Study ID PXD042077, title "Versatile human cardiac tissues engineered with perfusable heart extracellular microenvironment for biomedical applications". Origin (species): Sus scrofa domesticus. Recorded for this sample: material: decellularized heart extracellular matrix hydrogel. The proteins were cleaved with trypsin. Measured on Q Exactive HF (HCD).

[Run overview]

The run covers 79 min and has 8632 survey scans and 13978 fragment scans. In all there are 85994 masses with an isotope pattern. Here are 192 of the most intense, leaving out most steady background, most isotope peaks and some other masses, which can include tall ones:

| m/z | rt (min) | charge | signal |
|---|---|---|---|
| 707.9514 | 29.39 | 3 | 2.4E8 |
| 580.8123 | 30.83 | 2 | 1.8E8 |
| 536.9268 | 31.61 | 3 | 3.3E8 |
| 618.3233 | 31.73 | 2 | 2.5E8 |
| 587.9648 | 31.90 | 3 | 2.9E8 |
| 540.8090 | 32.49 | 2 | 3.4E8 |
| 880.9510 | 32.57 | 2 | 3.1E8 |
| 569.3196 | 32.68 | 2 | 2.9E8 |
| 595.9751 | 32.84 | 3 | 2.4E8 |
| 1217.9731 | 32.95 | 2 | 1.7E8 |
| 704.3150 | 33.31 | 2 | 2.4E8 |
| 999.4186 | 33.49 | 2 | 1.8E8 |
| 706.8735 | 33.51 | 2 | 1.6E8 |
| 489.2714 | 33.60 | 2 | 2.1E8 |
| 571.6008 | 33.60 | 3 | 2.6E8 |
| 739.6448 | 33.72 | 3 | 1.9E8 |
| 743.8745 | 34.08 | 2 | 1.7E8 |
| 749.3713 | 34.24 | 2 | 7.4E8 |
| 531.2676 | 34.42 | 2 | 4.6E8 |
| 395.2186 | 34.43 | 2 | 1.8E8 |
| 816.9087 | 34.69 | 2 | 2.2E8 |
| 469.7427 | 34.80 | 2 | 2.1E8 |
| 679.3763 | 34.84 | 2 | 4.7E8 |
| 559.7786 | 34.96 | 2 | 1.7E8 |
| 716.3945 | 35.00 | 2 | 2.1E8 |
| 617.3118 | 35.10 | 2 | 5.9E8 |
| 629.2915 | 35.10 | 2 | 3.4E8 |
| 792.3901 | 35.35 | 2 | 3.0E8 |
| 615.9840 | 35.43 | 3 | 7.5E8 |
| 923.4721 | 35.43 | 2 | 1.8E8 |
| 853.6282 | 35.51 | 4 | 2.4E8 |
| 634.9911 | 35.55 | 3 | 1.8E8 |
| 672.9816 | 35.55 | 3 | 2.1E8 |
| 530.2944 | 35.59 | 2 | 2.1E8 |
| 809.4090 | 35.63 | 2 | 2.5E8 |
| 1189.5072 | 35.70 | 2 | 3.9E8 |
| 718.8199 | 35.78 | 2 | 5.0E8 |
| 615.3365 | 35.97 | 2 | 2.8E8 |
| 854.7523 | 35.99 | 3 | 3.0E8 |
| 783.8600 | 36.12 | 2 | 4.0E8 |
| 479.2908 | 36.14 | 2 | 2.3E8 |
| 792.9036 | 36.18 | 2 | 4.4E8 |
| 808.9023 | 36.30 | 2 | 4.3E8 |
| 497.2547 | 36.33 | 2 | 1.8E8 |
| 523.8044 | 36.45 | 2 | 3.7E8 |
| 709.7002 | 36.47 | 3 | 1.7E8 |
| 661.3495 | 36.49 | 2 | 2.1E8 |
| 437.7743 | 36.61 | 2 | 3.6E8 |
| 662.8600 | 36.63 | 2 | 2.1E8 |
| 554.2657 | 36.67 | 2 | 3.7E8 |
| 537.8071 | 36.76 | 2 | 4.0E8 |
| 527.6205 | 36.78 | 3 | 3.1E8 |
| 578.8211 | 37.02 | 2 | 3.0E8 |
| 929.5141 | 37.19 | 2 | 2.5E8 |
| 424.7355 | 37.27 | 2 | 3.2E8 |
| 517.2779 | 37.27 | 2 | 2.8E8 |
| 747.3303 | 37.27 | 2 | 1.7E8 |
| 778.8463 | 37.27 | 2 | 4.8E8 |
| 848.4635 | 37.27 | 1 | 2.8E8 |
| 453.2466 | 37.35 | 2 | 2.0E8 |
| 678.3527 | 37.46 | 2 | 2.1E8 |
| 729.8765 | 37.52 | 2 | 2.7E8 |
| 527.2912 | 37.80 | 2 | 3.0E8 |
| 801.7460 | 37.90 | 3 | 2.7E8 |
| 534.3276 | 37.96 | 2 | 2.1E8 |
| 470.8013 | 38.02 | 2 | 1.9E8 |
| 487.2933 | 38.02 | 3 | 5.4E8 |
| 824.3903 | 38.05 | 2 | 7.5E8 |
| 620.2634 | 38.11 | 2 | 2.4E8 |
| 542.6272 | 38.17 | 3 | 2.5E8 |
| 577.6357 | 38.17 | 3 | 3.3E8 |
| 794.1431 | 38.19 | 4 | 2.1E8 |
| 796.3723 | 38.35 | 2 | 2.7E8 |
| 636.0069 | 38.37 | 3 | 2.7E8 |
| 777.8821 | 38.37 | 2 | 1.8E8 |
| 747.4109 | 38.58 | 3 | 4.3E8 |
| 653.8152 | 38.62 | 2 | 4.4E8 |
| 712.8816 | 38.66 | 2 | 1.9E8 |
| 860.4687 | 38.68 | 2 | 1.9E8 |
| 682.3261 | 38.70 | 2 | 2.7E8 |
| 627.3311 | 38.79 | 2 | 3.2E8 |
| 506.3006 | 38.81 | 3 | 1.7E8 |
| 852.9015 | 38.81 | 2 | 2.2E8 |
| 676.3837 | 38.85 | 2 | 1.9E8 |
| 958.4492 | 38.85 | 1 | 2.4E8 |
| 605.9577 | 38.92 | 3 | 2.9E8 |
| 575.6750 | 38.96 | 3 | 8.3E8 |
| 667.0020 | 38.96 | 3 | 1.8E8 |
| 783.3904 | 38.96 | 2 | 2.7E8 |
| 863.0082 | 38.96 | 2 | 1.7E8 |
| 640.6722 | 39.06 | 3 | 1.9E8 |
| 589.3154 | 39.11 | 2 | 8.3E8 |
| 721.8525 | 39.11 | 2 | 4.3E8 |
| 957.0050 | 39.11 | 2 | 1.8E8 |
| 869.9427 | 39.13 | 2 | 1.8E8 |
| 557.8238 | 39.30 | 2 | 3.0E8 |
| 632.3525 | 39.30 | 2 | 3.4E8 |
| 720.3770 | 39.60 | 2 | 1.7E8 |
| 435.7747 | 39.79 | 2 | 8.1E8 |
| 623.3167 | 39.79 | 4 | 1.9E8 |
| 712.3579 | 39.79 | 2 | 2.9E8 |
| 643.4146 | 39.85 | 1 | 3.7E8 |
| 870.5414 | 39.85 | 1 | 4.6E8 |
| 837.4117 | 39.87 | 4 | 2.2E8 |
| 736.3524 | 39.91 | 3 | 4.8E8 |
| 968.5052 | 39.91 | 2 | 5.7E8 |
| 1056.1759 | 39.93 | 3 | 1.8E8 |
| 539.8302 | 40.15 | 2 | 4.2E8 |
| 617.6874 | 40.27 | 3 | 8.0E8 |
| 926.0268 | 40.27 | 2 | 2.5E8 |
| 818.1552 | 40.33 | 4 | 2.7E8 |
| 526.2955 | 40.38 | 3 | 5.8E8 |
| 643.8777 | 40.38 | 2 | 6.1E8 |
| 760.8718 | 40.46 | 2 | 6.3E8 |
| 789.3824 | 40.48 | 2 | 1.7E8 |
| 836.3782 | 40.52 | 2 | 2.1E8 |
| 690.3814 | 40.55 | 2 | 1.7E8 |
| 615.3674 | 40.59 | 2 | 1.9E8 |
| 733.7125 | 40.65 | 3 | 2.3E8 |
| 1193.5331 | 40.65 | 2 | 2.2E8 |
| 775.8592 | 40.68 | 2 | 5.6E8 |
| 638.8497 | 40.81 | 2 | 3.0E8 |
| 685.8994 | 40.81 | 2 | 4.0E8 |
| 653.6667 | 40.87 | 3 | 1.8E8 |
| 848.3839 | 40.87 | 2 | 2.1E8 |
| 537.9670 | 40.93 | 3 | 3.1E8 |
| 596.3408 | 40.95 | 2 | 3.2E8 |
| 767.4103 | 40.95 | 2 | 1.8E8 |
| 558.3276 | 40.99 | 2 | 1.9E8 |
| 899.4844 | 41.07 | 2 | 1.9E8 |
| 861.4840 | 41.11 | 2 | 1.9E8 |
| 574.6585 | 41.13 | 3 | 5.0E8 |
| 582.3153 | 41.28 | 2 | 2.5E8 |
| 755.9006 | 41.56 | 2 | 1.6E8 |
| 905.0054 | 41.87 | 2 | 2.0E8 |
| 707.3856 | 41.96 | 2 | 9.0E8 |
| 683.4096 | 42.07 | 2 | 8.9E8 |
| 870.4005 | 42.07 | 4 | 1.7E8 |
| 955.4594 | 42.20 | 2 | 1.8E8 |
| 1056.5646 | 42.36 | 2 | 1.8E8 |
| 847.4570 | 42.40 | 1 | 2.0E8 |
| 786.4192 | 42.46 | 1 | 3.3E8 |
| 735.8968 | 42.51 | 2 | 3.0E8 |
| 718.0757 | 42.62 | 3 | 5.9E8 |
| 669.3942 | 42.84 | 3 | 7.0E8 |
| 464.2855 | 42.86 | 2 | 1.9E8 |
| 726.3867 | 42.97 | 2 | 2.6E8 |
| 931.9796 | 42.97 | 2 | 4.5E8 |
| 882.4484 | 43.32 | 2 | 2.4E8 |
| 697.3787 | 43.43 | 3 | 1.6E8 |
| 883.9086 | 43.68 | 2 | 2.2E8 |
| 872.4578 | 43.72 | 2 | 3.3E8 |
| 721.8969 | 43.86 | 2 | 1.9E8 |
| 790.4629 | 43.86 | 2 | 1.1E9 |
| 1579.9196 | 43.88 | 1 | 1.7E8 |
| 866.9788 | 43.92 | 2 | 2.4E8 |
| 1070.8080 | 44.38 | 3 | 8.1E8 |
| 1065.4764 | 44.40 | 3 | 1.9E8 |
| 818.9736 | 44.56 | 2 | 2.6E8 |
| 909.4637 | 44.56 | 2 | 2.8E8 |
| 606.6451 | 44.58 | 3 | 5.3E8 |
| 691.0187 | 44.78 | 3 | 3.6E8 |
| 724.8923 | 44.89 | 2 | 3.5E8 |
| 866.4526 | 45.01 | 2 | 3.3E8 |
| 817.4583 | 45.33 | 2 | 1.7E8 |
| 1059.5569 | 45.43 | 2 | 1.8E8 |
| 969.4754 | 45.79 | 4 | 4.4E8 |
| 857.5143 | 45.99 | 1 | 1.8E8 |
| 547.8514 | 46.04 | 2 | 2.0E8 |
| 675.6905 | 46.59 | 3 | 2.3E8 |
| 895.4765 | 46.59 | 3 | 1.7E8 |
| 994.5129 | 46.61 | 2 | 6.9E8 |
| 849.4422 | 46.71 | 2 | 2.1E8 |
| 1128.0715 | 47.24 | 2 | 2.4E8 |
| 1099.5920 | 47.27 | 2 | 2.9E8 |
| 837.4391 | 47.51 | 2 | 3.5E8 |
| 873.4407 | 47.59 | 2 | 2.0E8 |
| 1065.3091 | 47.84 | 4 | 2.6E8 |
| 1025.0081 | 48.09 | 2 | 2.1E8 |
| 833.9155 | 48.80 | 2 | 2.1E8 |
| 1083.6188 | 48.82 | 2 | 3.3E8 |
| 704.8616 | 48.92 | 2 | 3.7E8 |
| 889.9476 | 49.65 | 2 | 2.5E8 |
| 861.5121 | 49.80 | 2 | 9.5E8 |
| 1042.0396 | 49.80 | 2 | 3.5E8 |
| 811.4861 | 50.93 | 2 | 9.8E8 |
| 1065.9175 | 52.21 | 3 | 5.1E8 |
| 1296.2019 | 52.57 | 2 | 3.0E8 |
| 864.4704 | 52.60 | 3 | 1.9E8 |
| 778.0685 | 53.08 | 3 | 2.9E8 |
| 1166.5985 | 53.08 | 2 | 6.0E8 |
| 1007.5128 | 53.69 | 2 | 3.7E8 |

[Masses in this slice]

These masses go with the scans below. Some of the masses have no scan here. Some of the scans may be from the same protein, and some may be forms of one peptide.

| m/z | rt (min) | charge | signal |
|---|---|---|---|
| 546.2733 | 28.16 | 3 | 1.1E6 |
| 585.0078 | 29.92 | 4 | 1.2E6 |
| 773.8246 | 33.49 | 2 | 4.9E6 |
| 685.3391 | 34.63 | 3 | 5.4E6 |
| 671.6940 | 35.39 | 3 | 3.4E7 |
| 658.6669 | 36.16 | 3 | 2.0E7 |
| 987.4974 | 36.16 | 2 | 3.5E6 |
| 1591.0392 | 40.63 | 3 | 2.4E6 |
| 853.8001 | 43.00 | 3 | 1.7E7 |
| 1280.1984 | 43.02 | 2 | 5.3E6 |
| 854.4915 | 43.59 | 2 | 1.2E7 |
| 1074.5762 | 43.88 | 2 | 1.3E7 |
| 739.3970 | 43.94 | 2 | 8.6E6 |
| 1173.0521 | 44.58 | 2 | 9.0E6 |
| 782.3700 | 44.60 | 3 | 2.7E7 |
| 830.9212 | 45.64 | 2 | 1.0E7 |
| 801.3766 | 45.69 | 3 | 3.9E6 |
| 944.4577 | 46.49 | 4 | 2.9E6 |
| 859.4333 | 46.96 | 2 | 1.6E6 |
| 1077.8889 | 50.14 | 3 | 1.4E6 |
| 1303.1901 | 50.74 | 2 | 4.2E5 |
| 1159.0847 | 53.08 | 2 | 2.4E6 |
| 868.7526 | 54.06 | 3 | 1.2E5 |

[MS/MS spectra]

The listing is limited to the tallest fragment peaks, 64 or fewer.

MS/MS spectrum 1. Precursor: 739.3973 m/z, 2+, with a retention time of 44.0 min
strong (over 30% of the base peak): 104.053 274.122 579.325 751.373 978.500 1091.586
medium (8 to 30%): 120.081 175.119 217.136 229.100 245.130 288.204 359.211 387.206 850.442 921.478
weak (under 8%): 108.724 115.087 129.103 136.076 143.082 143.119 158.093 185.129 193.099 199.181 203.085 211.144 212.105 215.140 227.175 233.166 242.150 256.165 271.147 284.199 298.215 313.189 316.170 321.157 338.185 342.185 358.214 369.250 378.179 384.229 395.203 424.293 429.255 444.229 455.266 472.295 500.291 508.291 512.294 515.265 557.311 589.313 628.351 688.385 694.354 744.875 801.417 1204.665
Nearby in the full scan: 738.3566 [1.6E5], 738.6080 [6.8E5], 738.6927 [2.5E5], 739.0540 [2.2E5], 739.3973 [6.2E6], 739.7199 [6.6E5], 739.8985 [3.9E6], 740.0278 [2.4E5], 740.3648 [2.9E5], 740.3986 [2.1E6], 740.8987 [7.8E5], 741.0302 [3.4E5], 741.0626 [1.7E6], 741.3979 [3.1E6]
Interpretation: AAMLLGAVGDALGYR (0.99)
From: Inactive ADP-ribosyltransferase ARH2 (ADPRHL1, A0A4X1U197)
Peak labels: 175.12 y1, 338.19 y2, 395.20 y3, 508.29 y4, 579.33 y5, 694.35 y6, 751.37 y7, 850.44 y8, 921.48 y9, 978.50 y10, 1091.59 y11, 1204.67 y12, 143.08 b2, 274.12 b3, 387.21 b4, 500.29 b5, 557.31 b6, 628.35 b7, 158.09 y1-NH3, 321.16 y2-NH3, 378.18 y3-NH3, 115.09 a2, 359.21 a4, 472.30 a5, 185.13 int. AL, 199.18 int. LL-CO, 203.09 int. AM, 217.14 int. ML-CO, 227.18 int. LL, 242.15 int. LGA, 245.13 int. ML, 284.20 int. LLG, 316.17 int. AML, 358.21 int. MLL, 429.26 int. AMLL, 104.05 M immonium, 136.08 Y immonium

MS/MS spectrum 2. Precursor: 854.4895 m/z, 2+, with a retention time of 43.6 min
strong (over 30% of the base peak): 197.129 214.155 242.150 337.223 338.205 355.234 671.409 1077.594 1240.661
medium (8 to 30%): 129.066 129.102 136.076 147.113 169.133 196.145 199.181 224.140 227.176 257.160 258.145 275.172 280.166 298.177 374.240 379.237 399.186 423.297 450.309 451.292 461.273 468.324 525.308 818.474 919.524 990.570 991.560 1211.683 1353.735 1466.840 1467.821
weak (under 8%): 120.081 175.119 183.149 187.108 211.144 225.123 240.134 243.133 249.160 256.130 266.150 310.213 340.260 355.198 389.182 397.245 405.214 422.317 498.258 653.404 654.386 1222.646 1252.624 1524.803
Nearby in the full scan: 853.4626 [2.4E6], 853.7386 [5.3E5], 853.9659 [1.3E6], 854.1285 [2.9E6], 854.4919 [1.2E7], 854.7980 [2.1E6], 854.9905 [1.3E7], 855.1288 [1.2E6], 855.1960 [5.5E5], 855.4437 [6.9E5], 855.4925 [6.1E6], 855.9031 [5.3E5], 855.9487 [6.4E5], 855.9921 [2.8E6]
Interpretation: QILLYSATFPLSVQK (0.99)
From: Probable ATP-dependent RNA helicase DDX6 (DDX6, F1SAJ5)
Peak labels: 147.11 y1, 275.17 y2, 374.24 y3, 461.27 y4, 671.41 y6, 818.47 y7, 919.52 y8, 990.57 y9, 1077.59 y10, 1240.66 y11, 1353.74 y12, 1466.84 y13, 242.15 b2, 355.23 b3, 468.32 b4, 129.10 y1-H2O, 257.16 y2-H2O, 258.15 y2-NH3, 653.40 y6-H2O, 654.39 y6-NH3, 1222.65 y11-H2O, 224.14 b2-H2O, 225.12 b2-NH3, 337.22 b3-H2O, 338.21 b3-NH3, 450.31 b4-H2O, 451.29 b4-NH3, 214.16 a2, 183.15 int. PL-CO, 187.11 int. SV, 199.18 int. IL-CO, 211.14 int. PL, 227.18 int. IL, 280.17 int. PLS-H2O, 298.18 int. PLS, 340.26 int. ILL, 397.25 int. PLSV, 120.08 F immonium, 136.08 Y immonium
Further peaks fit a co-eluting peptide: APSVALPTAQVPTDPGHFSVLLDVK/3 at m/z 853.80, with 256.13 b3, 355.20 b4, 1211.68 y11, 1524.80 y14

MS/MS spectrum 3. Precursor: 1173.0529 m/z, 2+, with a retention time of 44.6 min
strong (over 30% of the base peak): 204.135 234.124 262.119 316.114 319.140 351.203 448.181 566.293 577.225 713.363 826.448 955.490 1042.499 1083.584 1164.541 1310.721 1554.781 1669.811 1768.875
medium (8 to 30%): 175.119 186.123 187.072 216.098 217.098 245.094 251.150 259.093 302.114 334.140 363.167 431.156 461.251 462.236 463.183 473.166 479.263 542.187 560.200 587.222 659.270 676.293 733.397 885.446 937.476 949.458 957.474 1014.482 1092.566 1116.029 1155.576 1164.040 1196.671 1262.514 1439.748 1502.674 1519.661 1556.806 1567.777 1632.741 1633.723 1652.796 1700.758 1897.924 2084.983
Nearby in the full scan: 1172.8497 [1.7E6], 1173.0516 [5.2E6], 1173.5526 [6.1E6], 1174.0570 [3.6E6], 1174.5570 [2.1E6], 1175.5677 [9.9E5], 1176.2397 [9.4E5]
Interpretation: NFGEEVDDENLKELFSQFGK (0.99)
From: Polyadenylate-binding protein (PABPC4, A0A8D1HZI4)
Peak labels: 204.14 y2, 351.20 y3, 479.26 y4, 566.29 y5, 713.36 y6, 826.45 y7, 955.49 y8, 1083.58 y9, 1196.67 y10, 1310.72 y11, 1439.75 y12, 1554.78 y13, 1669.81 y14, 1768.88 y15, 1897.92 y16, 949.46 y16²⁺, 1042.50 y18²⁺, 1116.03 y19²⁺, 262.12 b2, 319.14 b3, 448.18 b4, 577.23 b5, 676.29 b6, 1262.51 b11, 1519.66 b13, 1632.74 b14, 186.12 y2-H2O, 461.25 y4-H2O, 462.24 y4-NH3, 937.48 y8-H2O, 1652.80 y14-NH3, 245.09 b2-NH3, 302.11 b3-NH3, 431.16 b4-NH3, 560.20 b5-NH3, 659.27 b6-NH3, 234.12 a2, 1164.04 p-H2O²⁺, 1164.54 p-NH3²⁺, 187.07 int. GE, 216.10 int. SQ, 259.09 int. EE, 316.11 int. GEE, 334.14 int. FGE, 363.17 int. FSQ, 463.18 int. FGEE

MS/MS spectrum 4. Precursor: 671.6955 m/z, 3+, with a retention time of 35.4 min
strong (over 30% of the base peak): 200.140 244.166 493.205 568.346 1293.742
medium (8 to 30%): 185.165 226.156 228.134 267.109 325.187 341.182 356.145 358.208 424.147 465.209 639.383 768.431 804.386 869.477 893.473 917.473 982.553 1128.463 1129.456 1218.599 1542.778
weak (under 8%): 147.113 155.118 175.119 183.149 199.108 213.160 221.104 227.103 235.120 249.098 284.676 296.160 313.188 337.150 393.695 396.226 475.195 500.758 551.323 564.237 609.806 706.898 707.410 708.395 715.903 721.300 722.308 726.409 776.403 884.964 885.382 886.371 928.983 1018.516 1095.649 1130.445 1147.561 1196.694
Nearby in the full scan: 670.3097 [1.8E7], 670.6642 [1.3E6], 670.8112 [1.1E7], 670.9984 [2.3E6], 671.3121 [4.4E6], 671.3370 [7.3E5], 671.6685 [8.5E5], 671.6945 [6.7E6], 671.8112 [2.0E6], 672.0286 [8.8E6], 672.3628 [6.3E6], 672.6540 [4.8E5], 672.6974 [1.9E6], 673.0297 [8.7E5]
Interpretation: [Carbamidomethyl]-VAPEEHPTLLTEAPLNPK (0.75)
From: Actin, alpha skeletal muscle (ACTA1, P68137), if the peptide is right
Peak labels: 147.11 y1, 244.17 y2, 358.21 y3, 568.35 y5, 284.68 y5²⁺, 639.38 y6, 768.43 y7, 869.48 y8, 982.55 y9, 1095.65 y10, 1196.69 y11, 1293.74 y12, 715.90 y13²⁺, 893.47 y16²⁺, 228.13 b2, 325.19 b3, 1542.78 b14, 226.16 y2-H2O, 341.18 y3-NH3, 551.32 y5-NH3, 706.90 y13-H2O²⁺, 884.96 y16-NH3²⁺, 200.14 a2, 199.11 int. PT, 227.10 int. PE, 235.12 int. HP, 249.10 int. EH-H2O, 267.11 int. EH, 356.15 int. PEE, 396.23 int. APLN, 465.21 int. EHPT, 493.21 int. PEEH

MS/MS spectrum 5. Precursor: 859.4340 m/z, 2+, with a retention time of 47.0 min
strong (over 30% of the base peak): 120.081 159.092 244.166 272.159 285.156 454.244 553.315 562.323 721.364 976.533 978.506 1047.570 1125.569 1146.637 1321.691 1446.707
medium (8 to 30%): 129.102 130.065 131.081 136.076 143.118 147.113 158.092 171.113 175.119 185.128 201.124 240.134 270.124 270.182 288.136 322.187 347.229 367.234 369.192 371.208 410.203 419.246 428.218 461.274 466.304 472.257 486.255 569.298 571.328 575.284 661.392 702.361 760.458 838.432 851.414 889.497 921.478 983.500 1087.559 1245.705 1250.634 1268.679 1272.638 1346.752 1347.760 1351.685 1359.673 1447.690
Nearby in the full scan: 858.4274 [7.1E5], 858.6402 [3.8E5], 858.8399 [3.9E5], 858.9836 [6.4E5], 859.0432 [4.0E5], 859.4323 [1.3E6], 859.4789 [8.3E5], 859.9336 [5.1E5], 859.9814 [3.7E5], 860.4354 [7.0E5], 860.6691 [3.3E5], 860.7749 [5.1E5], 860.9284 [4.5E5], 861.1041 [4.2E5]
Interpretation: [Carbamidomethyl]-TLSSFFGSLPGFSSAR (0.45)
From: Perilipin-4 (A0A8D1HU09), if the peptide is right
Peak labels: 175.12 y1, 721.36 y7, 921.48 y9, 978.51 y10, 1125.57 y11, 1272.64 y12, 1359.67 y13, 1446.71 y14, 272.16 b2, 158.09 y1-NH3, 428.22 b4-H2O, 575.28 b5-H2O, 131.08 a1, 244.17 a2, 120.08 F immonium

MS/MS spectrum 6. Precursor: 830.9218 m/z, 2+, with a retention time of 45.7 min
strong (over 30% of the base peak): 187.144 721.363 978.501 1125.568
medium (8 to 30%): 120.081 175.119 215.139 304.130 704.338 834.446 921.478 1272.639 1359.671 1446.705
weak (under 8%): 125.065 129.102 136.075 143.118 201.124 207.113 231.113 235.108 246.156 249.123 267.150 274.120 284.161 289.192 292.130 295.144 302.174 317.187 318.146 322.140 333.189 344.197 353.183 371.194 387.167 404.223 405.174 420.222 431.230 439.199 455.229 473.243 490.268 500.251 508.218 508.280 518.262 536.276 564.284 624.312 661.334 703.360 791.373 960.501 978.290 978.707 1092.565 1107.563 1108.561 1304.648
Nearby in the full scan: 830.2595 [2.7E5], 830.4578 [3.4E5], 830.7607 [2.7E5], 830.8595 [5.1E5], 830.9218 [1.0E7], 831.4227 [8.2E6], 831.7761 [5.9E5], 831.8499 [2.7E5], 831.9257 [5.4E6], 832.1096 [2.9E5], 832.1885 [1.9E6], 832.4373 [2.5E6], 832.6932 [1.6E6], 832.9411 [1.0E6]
Interpretation: TLSSFFGSLPGFSSAR (0.99)
From: Perilipin-4 (A0A8D1HU09)
Peak labels: 175.12 y1, 246.16 y2, 333.19 y3, 420.22 y4, 624.31 y6, 721.36 y7, 834.45 y8, 921.48 y9, 978.50 y10, 1125.57 y11, 1272.64 y12, 1359.67 y13, 1446.71 y14, 215.14 b2, 302.17 b3, 536.28 b5, 703.36 y7-H2O, 704.34 y7-NH3, 960.50 y10-H2O, 1107.56 y11-H2O, 284.16 b3-H2O, 371.19 b4-H2O, 518.26 b5-H2O, 187.14 a2, 508.28 a5, 201.12 int. LS, 207.11 int. SF-CO, 235.11 int. SF, 267.15 int. FF-CO, 274.12 int. FGS-H2O, 292.13 int. FGS, 295.14 int. FF, 304.13 int. SSF-H2O, 322.14 int. SSF, 439.20 int. SFFG, 120.08 F immonium, 1108.56 y11-H2O 13C

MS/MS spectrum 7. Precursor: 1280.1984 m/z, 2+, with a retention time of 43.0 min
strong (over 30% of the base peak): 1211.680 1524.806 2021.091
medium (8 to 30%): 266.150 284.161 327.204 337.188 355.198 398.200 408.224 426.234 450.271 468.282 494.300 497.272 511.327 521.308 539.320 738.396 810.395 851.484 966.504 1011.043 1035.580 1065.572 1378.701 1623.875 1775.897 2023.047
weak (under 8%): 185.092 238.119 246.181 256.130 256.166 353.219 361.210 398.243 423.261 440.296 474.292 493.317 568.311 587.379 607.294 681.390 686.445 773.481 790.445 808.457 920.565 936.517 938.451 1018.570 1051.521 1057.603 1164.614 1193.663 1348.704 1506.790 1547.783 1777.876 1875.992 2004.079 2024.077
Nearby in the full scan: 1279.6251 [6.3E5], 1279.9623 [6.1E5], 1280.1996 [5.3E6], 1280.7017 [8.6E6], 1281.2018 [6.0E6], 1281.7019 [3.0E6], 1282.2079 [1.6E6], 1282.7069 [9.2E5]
Interpretation: APSVALPTAQVPTDPGHFSVLLDVK (0.99)
From: Heat shock protein beta-6 (HSPB6, A0A4X1TIY7)
Peak labels: 246.18 y2, 361.21 y3, 474.29 y4, 587.38 y5, 686.45 y6, 773.48 y7, 1057.60 y9, 1211.68 y11, 1524.81 y14, 1623.88 y15, 1011.04 y19²⁺, 256.13 b3, 355.20 b4, 426.23 b5, 539.32 b6, 808.46 b9, 936.52 b10, 1035.58 b11, 1348.70 b14, 1193.66 y11-H2O, 1506.79 y14-H2O, 238.12 b3-H2O, 337.19 b4-H2O, 408.22 b5-H2O, 521.31 b6-H2O, 790.45 b9-H2O, 327.20 a4, 398.24 a5, 511.33 a6, 185.09 int. PS, 266.15 int. PSV-H2O, 284.16 int. PSV, 468.28 int. PSVAL, 497.27 int. PTAQV

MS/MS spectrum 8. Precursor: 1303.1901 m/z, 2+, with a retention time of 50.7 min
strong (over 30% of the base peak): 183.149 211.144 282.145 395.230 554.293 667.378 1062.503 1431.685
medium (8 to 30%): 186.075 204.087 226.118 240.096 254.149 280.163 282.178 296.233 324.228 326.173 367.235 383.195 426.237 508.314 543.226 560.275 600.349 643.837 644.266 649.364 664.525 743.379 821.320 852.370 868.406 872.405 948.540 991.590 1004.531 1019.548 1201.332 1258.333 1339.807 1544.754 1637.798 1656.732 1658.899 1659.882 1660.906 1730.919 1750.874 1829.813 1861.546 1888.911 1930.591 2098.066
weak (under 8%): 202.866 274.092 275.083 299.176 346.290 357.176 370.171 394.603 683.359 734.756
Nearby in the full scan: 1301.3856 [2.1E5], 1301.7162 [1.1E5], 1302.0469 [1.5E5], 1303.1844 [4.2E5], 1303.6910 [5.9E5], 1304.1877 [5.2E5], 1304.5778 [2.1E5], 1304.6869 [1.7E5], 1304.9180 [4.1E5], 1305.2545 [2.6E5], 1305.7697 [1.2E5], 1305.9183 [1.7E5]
Interpretation: [Acetyl]-AAPLIPLSQQIPTGNPLYESYYK (0.90)
From: Epidermal growth factor receptor substrate 15-like 1 (EPS15L1, A0A8D2BXA4)
Peak labels: 560.28 y4, 852.37 y6, 1062.50 y8, 1431.69 y12, 1544.75 y13, 2098.07 y18, 282.15 b3, 395.23 b4, 508.31 b5, 254.15 a3, 367.24 a4, 324.23 int. PLI, 370.17 int. PTGN, 426.24 int. PLSQ, 554.29 int. PLSQQ, 667.38 int. PLSQQI

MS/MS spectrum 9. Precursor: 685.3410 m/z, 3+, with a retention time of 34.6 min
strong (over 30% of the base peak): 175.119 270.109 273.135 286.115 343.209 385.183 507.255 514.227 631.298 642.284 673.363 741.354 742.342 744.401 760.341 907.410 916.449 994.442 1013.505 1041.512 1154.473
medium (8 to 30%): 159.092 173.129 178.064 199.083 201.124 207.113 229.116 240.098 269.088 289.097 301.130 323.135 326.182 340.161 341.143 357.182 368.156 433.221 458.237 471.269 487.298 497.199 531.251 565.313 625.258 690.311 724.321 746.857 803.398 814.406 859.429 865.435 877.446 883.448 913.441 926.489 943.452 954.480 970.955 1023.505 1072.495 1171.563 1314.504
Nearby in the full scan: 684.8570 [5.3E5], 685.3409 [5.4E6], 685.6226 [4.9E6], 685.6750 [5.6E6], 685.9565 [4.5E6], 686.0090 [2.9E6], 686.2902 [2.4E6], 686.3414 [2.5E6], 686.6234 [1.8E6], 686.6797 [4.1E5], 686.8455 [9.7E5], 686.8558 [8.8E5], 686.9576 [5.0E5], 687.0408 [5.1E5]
Interpretation: [Carbamidomethyl]-GWLRDPTASPGDAGEQAIR (0.65)
From: Vinculin (VCL, P26234), if the peptide is right
Peak labels: 175.12 y1, 487.30 y4, 673.36 y6, 744.40 y7, 859.43 y8, 916.45 y9, 1013.51 y10, 507.26 y10²⁺, 1171.56 y12, 877.45 y17²⁺, 301.13 b2, 883.45 b7, 954.48 b8, 1041.51 b9, 865.44 b7-H2O, 433.22 b7-H2O²⁺, 1023.51 b9-H2O, 273.14 a2, 926.49 a8, 270.11 int. PGD, 341.14 int. PGDA, 159.09 W immonium

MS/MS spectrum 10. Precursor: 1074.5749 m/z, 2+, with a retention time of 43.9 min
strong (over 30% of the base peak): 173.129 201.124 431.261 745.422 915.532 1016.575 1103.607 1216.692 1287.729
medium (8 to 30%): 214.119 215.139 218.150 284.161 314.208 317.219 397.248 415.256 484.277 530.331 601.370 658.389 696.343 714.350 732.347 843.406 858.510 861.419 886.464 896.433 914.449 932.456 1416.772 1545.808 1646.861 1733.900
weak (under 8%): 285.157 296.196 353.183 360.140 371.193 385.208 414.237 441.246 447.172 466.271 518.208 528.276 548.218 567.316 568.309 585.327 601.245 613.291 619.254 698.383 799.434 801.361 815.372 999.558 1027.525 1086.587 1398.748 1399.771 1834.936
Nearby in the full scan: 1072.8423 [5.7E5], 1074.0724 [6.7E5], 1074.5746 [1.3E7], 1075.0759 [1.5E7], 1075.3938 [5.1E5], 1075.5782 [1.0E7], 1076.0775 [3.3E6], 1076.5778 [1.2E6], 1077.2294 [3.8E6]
Interpretation: TVLTSTEEALSTGLSGAVNVAK (0.99)
From: Perilipin-4 (A0A8D1HU09)
Peak labels: 218.15 y2, 317.22 y3, 431.26 y4, 530.33 y5, 601.37 y6, 658.39 y7, 745.42 y8, 858.51 y9, 915.53 y10, 1016.58 y11, 1103.61 y12, 1216.69 y13, 1287.73 y14, 1416.77 y15, 1545.81 y16, 1646.86 y17, 1733.90 y18, 1834.94 y19, 201.12 b2, 314.21 b3, 415.26 b4, 861.42 b8, 932.46 b9, 414.24 y4-NH3, 1086.59 y12-NH3, 296.20 b3-H2O, 397.25 b4-H2O, 484.28 b5-H2O, 585.33 b6-H2O, 843.41 b8-H2O, 914.45 b9-H2O, 1027.53 b10-H2O, 173.13 a2, 214.12 int. VN, 215.14 int. LT, 285.16 int. AVN, 360.14 int. TEE, 447.17 int. STEE

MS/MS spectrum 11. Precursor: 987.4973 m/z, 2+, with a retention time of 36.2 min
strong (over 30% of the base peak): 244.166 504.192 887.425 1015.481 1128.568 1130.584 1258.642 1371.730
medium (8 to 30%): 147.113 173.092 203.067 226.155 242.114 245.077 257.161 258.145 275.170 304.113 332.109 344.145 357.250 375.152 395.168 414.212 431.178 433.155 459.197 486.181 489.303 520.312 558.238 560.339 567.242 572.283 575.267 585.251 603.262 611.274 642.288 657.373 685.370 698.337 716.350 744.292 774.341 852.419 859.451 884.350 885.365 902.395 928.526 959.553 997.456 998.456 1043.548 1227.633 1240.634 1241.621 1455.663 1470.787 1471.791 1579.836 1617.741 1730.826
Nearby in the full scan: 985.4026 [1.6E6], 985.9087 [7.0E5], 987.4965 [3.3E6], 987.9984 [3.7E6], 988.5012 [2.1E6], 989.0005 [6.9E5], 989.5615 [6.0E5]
Interpretation: ATSDEVLQSDLSAHYIPK (0.99)
From: Protein phosphatase 1E (PPM1E, I3LNY3)
Peak labels: 147.11 y1, 244.17 y2, 357.25 y3, 520.31 y4, 657.37 y5, 928.53 y8, 1043.55 y9, 1130.58 y10, 1258.64 y11, 1371.73 y12, 1470.79 y13, 173.09 b2, 375.15 b4, 504.19 b5, 603.26 b6, 716.35 b7, 1617.74 b15, 1730.83 b16, 226.16 y2-H2O, 1240.63 y11-H2O, 1241.62 y11-NH3, 242.11 b3-H2O, 486.18 b5-H2O, 585.25 b6-H2O, 698.34 b7-H2O, 575.27 a6, 203.07 int. SD, 245.08 int. DE, 304.11 int. TSD, 332.11 int. SDE, 344.15 int. DEV, 414.21 int. HYI, 431.18 int. SDEV, 433.16 int. TSDE, 459.20 int. SAHY, 1471.79 y13 13C

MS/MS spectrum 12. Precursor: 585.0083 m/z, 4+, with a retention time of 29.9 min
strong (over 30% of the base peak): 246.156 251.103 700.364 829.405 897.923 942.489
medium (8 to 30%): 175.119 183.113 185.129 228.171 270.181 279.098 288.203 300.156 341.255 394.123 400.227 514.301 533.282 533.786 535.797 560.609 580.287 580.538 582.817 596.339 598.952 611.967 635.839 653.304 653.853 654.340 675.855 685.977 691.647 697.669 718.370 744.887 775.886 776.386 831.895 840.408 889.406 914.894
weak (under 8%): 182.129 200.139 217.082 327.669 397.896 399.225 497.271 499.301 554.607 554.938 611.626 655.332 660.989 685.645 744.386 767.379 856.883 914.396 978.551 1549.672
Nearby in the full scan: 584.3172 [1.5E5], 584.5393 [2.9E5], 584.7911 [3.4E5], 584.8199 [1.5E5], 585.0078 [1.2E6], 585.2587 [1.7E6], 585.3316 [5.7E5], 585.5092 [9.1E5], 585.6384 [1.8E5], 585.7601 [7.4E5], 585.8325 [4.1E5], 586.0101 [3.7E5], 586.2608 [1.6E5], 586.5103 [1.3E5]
Interpretation: none found

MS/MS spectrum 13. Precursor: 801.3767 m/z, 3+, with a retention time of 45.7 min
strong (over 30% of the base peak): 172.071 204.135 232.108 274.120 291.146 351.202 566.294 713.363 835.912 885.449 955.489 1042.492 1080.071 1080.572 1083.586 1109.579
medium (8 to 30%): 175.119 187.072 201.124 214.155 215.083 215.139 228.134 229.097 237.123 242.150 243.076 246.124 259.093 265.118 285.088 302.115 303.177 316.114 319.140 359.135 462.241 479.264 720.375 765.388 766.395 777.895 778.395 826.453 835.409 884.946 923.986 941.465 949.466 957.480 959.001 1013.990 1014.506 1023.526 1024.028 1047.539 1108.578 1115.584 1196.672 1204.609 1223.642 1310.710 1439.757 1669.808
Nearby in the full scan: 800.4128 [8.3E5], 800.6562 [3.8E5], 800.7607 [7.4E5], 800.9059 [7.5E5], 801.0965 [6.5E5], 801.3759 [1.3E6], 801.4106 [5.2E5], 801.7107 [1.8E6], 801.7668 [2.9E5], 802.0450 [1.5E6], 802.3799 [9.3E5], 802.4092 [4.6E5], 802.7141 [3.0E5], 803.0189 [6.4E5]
Against scan 3, the neutral mass is about 57.02 Da heavier. The peaks in common include that scan's y8, y9, y10, y11, y12, y14, y16²⁺ and y18²⁺. Shifted by that mass: that scan's b2 to 319.14.
Interpretation: [Carbamidomethyl]-NFGEEVDDENLKELFSQFGK (0.70)
From: Polyadenylate-binding protein (PABPC4, A0A8D1HZI4), if the peptide is right
Peak labels: 204.14 y2, 351.20 y3, 479.26 y4, 566.29 y5, 713.36 y6, 826.45 y7, 955.49 y8, 1083.59 y9, 1196.67 y10, 1310.71 y11, 1439.76 y12, 720.38 y12²⁺, 777.90 y13²⁺, 1669.81 y14, 835.41 y14²⁺, 884.95 y15²⁺, 949.47 y16²⁺, 1013.99 y17²⁺, 1042.49 y18²⁺, 172.07 b1, 319.14 b2, 462.24 y4-NH3, 302.12 b2-NH3, 359.14 b3-NH3, 291.15 a2, 187.07 int. GE, 228.13 int. NL, 259.09 int. EE, 316.11 int. GEE, 778.40 y13²⁺ 13C, 835.91 y14²⁺ 13C, 885.45 y15²⁺ 13C

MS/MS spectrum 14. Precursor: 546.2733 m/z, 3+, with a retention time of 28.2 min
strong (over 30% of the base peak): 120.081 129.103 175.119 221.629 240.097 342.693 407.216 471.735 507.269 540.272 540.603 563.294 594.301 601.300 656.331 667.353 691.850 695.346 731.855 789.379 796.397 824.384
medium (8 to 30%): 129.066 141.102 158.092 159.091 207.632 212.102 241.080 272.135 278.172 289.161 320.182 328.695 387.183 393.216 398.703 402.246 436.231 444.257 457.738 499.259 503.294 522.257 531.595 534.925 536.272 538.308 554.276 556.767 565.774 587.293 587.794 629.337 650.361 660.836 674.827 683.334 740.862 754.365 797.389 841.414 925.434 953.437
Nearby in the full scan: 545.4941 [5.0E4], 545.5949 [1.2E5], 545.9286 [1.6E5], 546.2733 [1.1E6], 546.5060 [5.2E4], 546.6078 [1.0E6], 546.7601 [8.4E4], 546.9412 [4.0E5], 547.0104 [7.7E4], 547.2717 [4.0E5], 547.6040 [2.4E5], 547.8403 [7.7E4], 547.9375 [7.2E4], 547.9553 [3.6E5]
Interpretation: RRELEEETSAFNR (0.99)
From: Septin-type G domain-containing protein (A0A8D0U2U0)
Peak labels: 175.12 y1, 289.16 y2, 436.23 y3, 507.27 y4, 594.30 y5, 695.35 y6, 824.38 y7, 953.44 y8, 740.86 y12²⁺, 221.63 b3²⁺, 278.17 b4²⁺, 342.69 b5²⁺, 407.22 b6²⁺, 471.74 b7²⁺, 522.26 b8²⁺, 565.77 b9²⁺, 601.30 b10²⁺, 674.83 b11²⁺, 731.86 b12²⁺, 158.09 y1-NH3, 272.14 y2-NH3, 538.31 b4-NH3, 667.35 b5-NH3, 796.40 b6-NH3, 398.70 b6-NH3²⁺, 925.43 b7-NH3, 556.77 b9-H2O²⁺, 540.27 p-H2O³⁺, 540.60 p-NH3³⁺, 120.08 F immonium

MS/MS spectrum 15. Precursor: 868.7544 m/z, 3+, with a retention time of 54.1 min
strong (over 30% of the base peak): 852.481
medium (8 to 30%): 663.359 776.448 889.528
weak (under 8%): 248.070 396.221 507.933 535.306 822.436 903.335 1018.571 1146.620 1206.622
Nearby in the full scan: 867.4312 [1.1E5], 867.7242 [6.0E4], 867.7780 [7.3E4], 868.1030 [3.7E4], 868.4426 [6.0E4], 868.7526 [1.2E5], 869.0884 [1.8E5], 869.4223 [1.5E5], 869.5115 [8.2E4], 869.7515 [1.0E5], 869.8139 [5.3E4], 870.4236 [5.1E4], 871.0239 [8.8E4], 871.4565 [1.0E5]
Interpretation: SC[Carbamidomethyl]FQPLFQFGDMQEIIQNFVR (0.90)
From: Protein NDRG2 (NDRG2, A0A4X1UXH8)
Peak labels: 535.31 y4, 663.36 y5, 776.45 y6, 889.53 y7, 1018.57 y8, 1146.62 y9, 248.07 b2

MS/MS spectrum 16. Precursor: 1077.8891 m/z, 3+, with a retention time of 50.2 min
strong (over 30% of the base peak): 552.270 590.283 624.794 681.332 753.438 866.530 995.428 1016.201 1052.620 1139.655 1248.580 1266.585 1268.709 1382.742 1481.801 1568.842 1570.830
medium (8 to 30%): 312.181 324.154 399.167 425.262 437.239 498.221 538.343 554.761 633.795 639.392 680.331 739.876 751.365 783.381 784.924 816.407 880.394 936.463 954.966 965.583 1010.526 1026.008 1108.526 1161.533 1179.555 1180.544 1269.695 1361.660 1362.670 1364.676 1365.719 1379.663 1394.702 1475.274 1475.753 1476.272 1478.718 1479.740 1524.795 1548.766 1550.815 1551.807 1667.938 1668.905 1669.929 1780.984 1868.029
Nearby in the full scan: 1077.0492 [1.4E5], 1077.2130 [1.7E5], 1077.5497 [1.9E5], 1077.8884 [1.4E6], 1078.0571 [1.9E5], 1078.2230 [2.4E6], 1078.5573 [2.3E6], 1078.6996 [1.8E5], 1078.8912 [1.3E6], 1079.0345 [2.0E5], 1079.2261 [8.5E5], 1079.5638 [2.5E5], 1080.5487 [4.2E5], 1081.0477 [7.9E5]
Interpretation: ANPPELDQAEDLASLVSVNESSVLNTLLHR (0.99)
From: G protein-coupled receptor kinase 3 (MYO18B, A0A8D1CJL1)
Peak labels: 312.18 y2, 425.26 y3, 538.34 y4, 639.39 y5, 753.44 y6, 866.53 y7, 965.58 y8, 1052.62 y9, 1139.66 y10, 1268.71 y11, 1382.74 y12, 1481.80 y13, 1568.84 y14, 784.92 y14²⁺, 1667.94 y15, 1780.98 y16, 1868.03 y17, 1475.27 y27²⁺, 1016.20 y28³⁺, 1365.72 y12-NH3, 1550.82 y14-H2O, 1551.81 y14-NH3, 324.15 int. PPE, 437.24 int. PPEL, 552.27 int. PPELD, 680.33 int. PPELDQ

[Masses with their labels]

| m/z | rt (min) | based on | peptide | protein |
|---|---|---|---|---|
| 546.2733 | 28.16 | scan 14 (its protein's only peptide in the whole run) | RRELEEETSAFNR | Septin-type G domain-containing protein (A0A8D0U2U0) (rests on one peptide) |
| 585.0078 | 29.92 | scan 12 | unlabelled | - |
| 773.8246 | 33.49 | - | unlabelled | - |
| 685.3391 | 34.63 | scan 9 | [Carbamidomethyl]-GWLRDPTASPGDAGEQAIR (uncertain) | VCL, if the peptide is right |
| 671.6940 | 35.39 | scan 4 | [Carbamidomethyl]-VAPEEHPTLLTEAPLNPK (uncertain) | ACTA1, if the peptide is right |
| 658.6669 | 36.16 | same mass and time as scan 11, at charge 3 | ATSDEVLQSDLSAHYIPK | PPM1E |
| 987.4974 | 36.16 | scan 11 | ATSDEVLQSDLSAHYIPK | PPM1E |
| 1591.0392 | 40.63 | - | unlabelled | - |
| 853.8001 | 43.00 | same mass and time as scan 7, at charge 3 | APSVALPTAQVPTDPGHFSVLLDVK | HSPB6 |
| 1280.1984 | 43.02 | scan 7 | APSVALPTAQVPTDPGHFSVLLDVK | HSPB6 |
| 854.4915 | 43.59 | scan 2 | QILLYSATFPLSVQK | DDX6 |
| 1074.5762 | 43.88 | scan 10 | TVLTSTEEALSTGLSGAVNVAK | Perilipin-4 (A0A8D1HU09) |
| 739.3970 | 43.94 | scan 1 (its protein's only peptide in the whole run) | AAMLLGAVGDALGYR | ADPRHL1 (rests on one peptide) |
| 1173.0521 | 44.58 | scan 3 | NFGEEVDDENLKELFSQFGK | PABPC4 |
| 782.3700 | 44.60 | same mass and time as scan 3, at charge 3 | NFGEEVDDENLKELFSQFGK | PABPC4 |
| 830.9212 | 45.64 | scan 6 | TLSSFFGSLPGFSSAR | Perilipin-4 (A0A8D1HU09) |
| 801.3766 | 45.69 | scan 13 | [Carbamidomethyl]-NFGEEVDDENLKELFSQFGK (uncertain) | PABPC4, if the peptide is right |
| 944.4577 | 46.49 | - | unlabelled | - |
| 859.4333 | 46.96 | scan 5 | [Carbamidomethyl]-TLSSFFGSLPGFSSAR (only a guess) | Perilipin-4 (A0A8D1HU09), if the peptide is right |
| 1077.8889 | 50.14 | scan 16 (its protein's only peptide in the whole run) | ANPPELDQAEDLASLVSVNESSVLNTLLHR | MYO18B (rests on one peptide) |
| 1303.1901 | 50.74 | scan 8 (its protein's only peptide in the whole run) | [Acetyl]-AAPLIPLSQQIPTGNPLYESYYK | EPS15L1 (rests on one peptide) |
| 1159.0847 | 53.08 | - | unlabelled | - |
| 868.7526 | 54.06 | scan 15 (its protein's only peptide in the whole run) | SC[Carbamidomethyl]FQPLFQFGDMQEIIQNFVR | NDRG2 (rests on one peptide) |

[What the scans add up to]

- Scans 6 and 10: 2 peptides of Perilipin-4 (A0A8D1HU09). These scans cover residues 18-33 and 1516-1537 of its 1899 residues. Scan 5 may belong here too.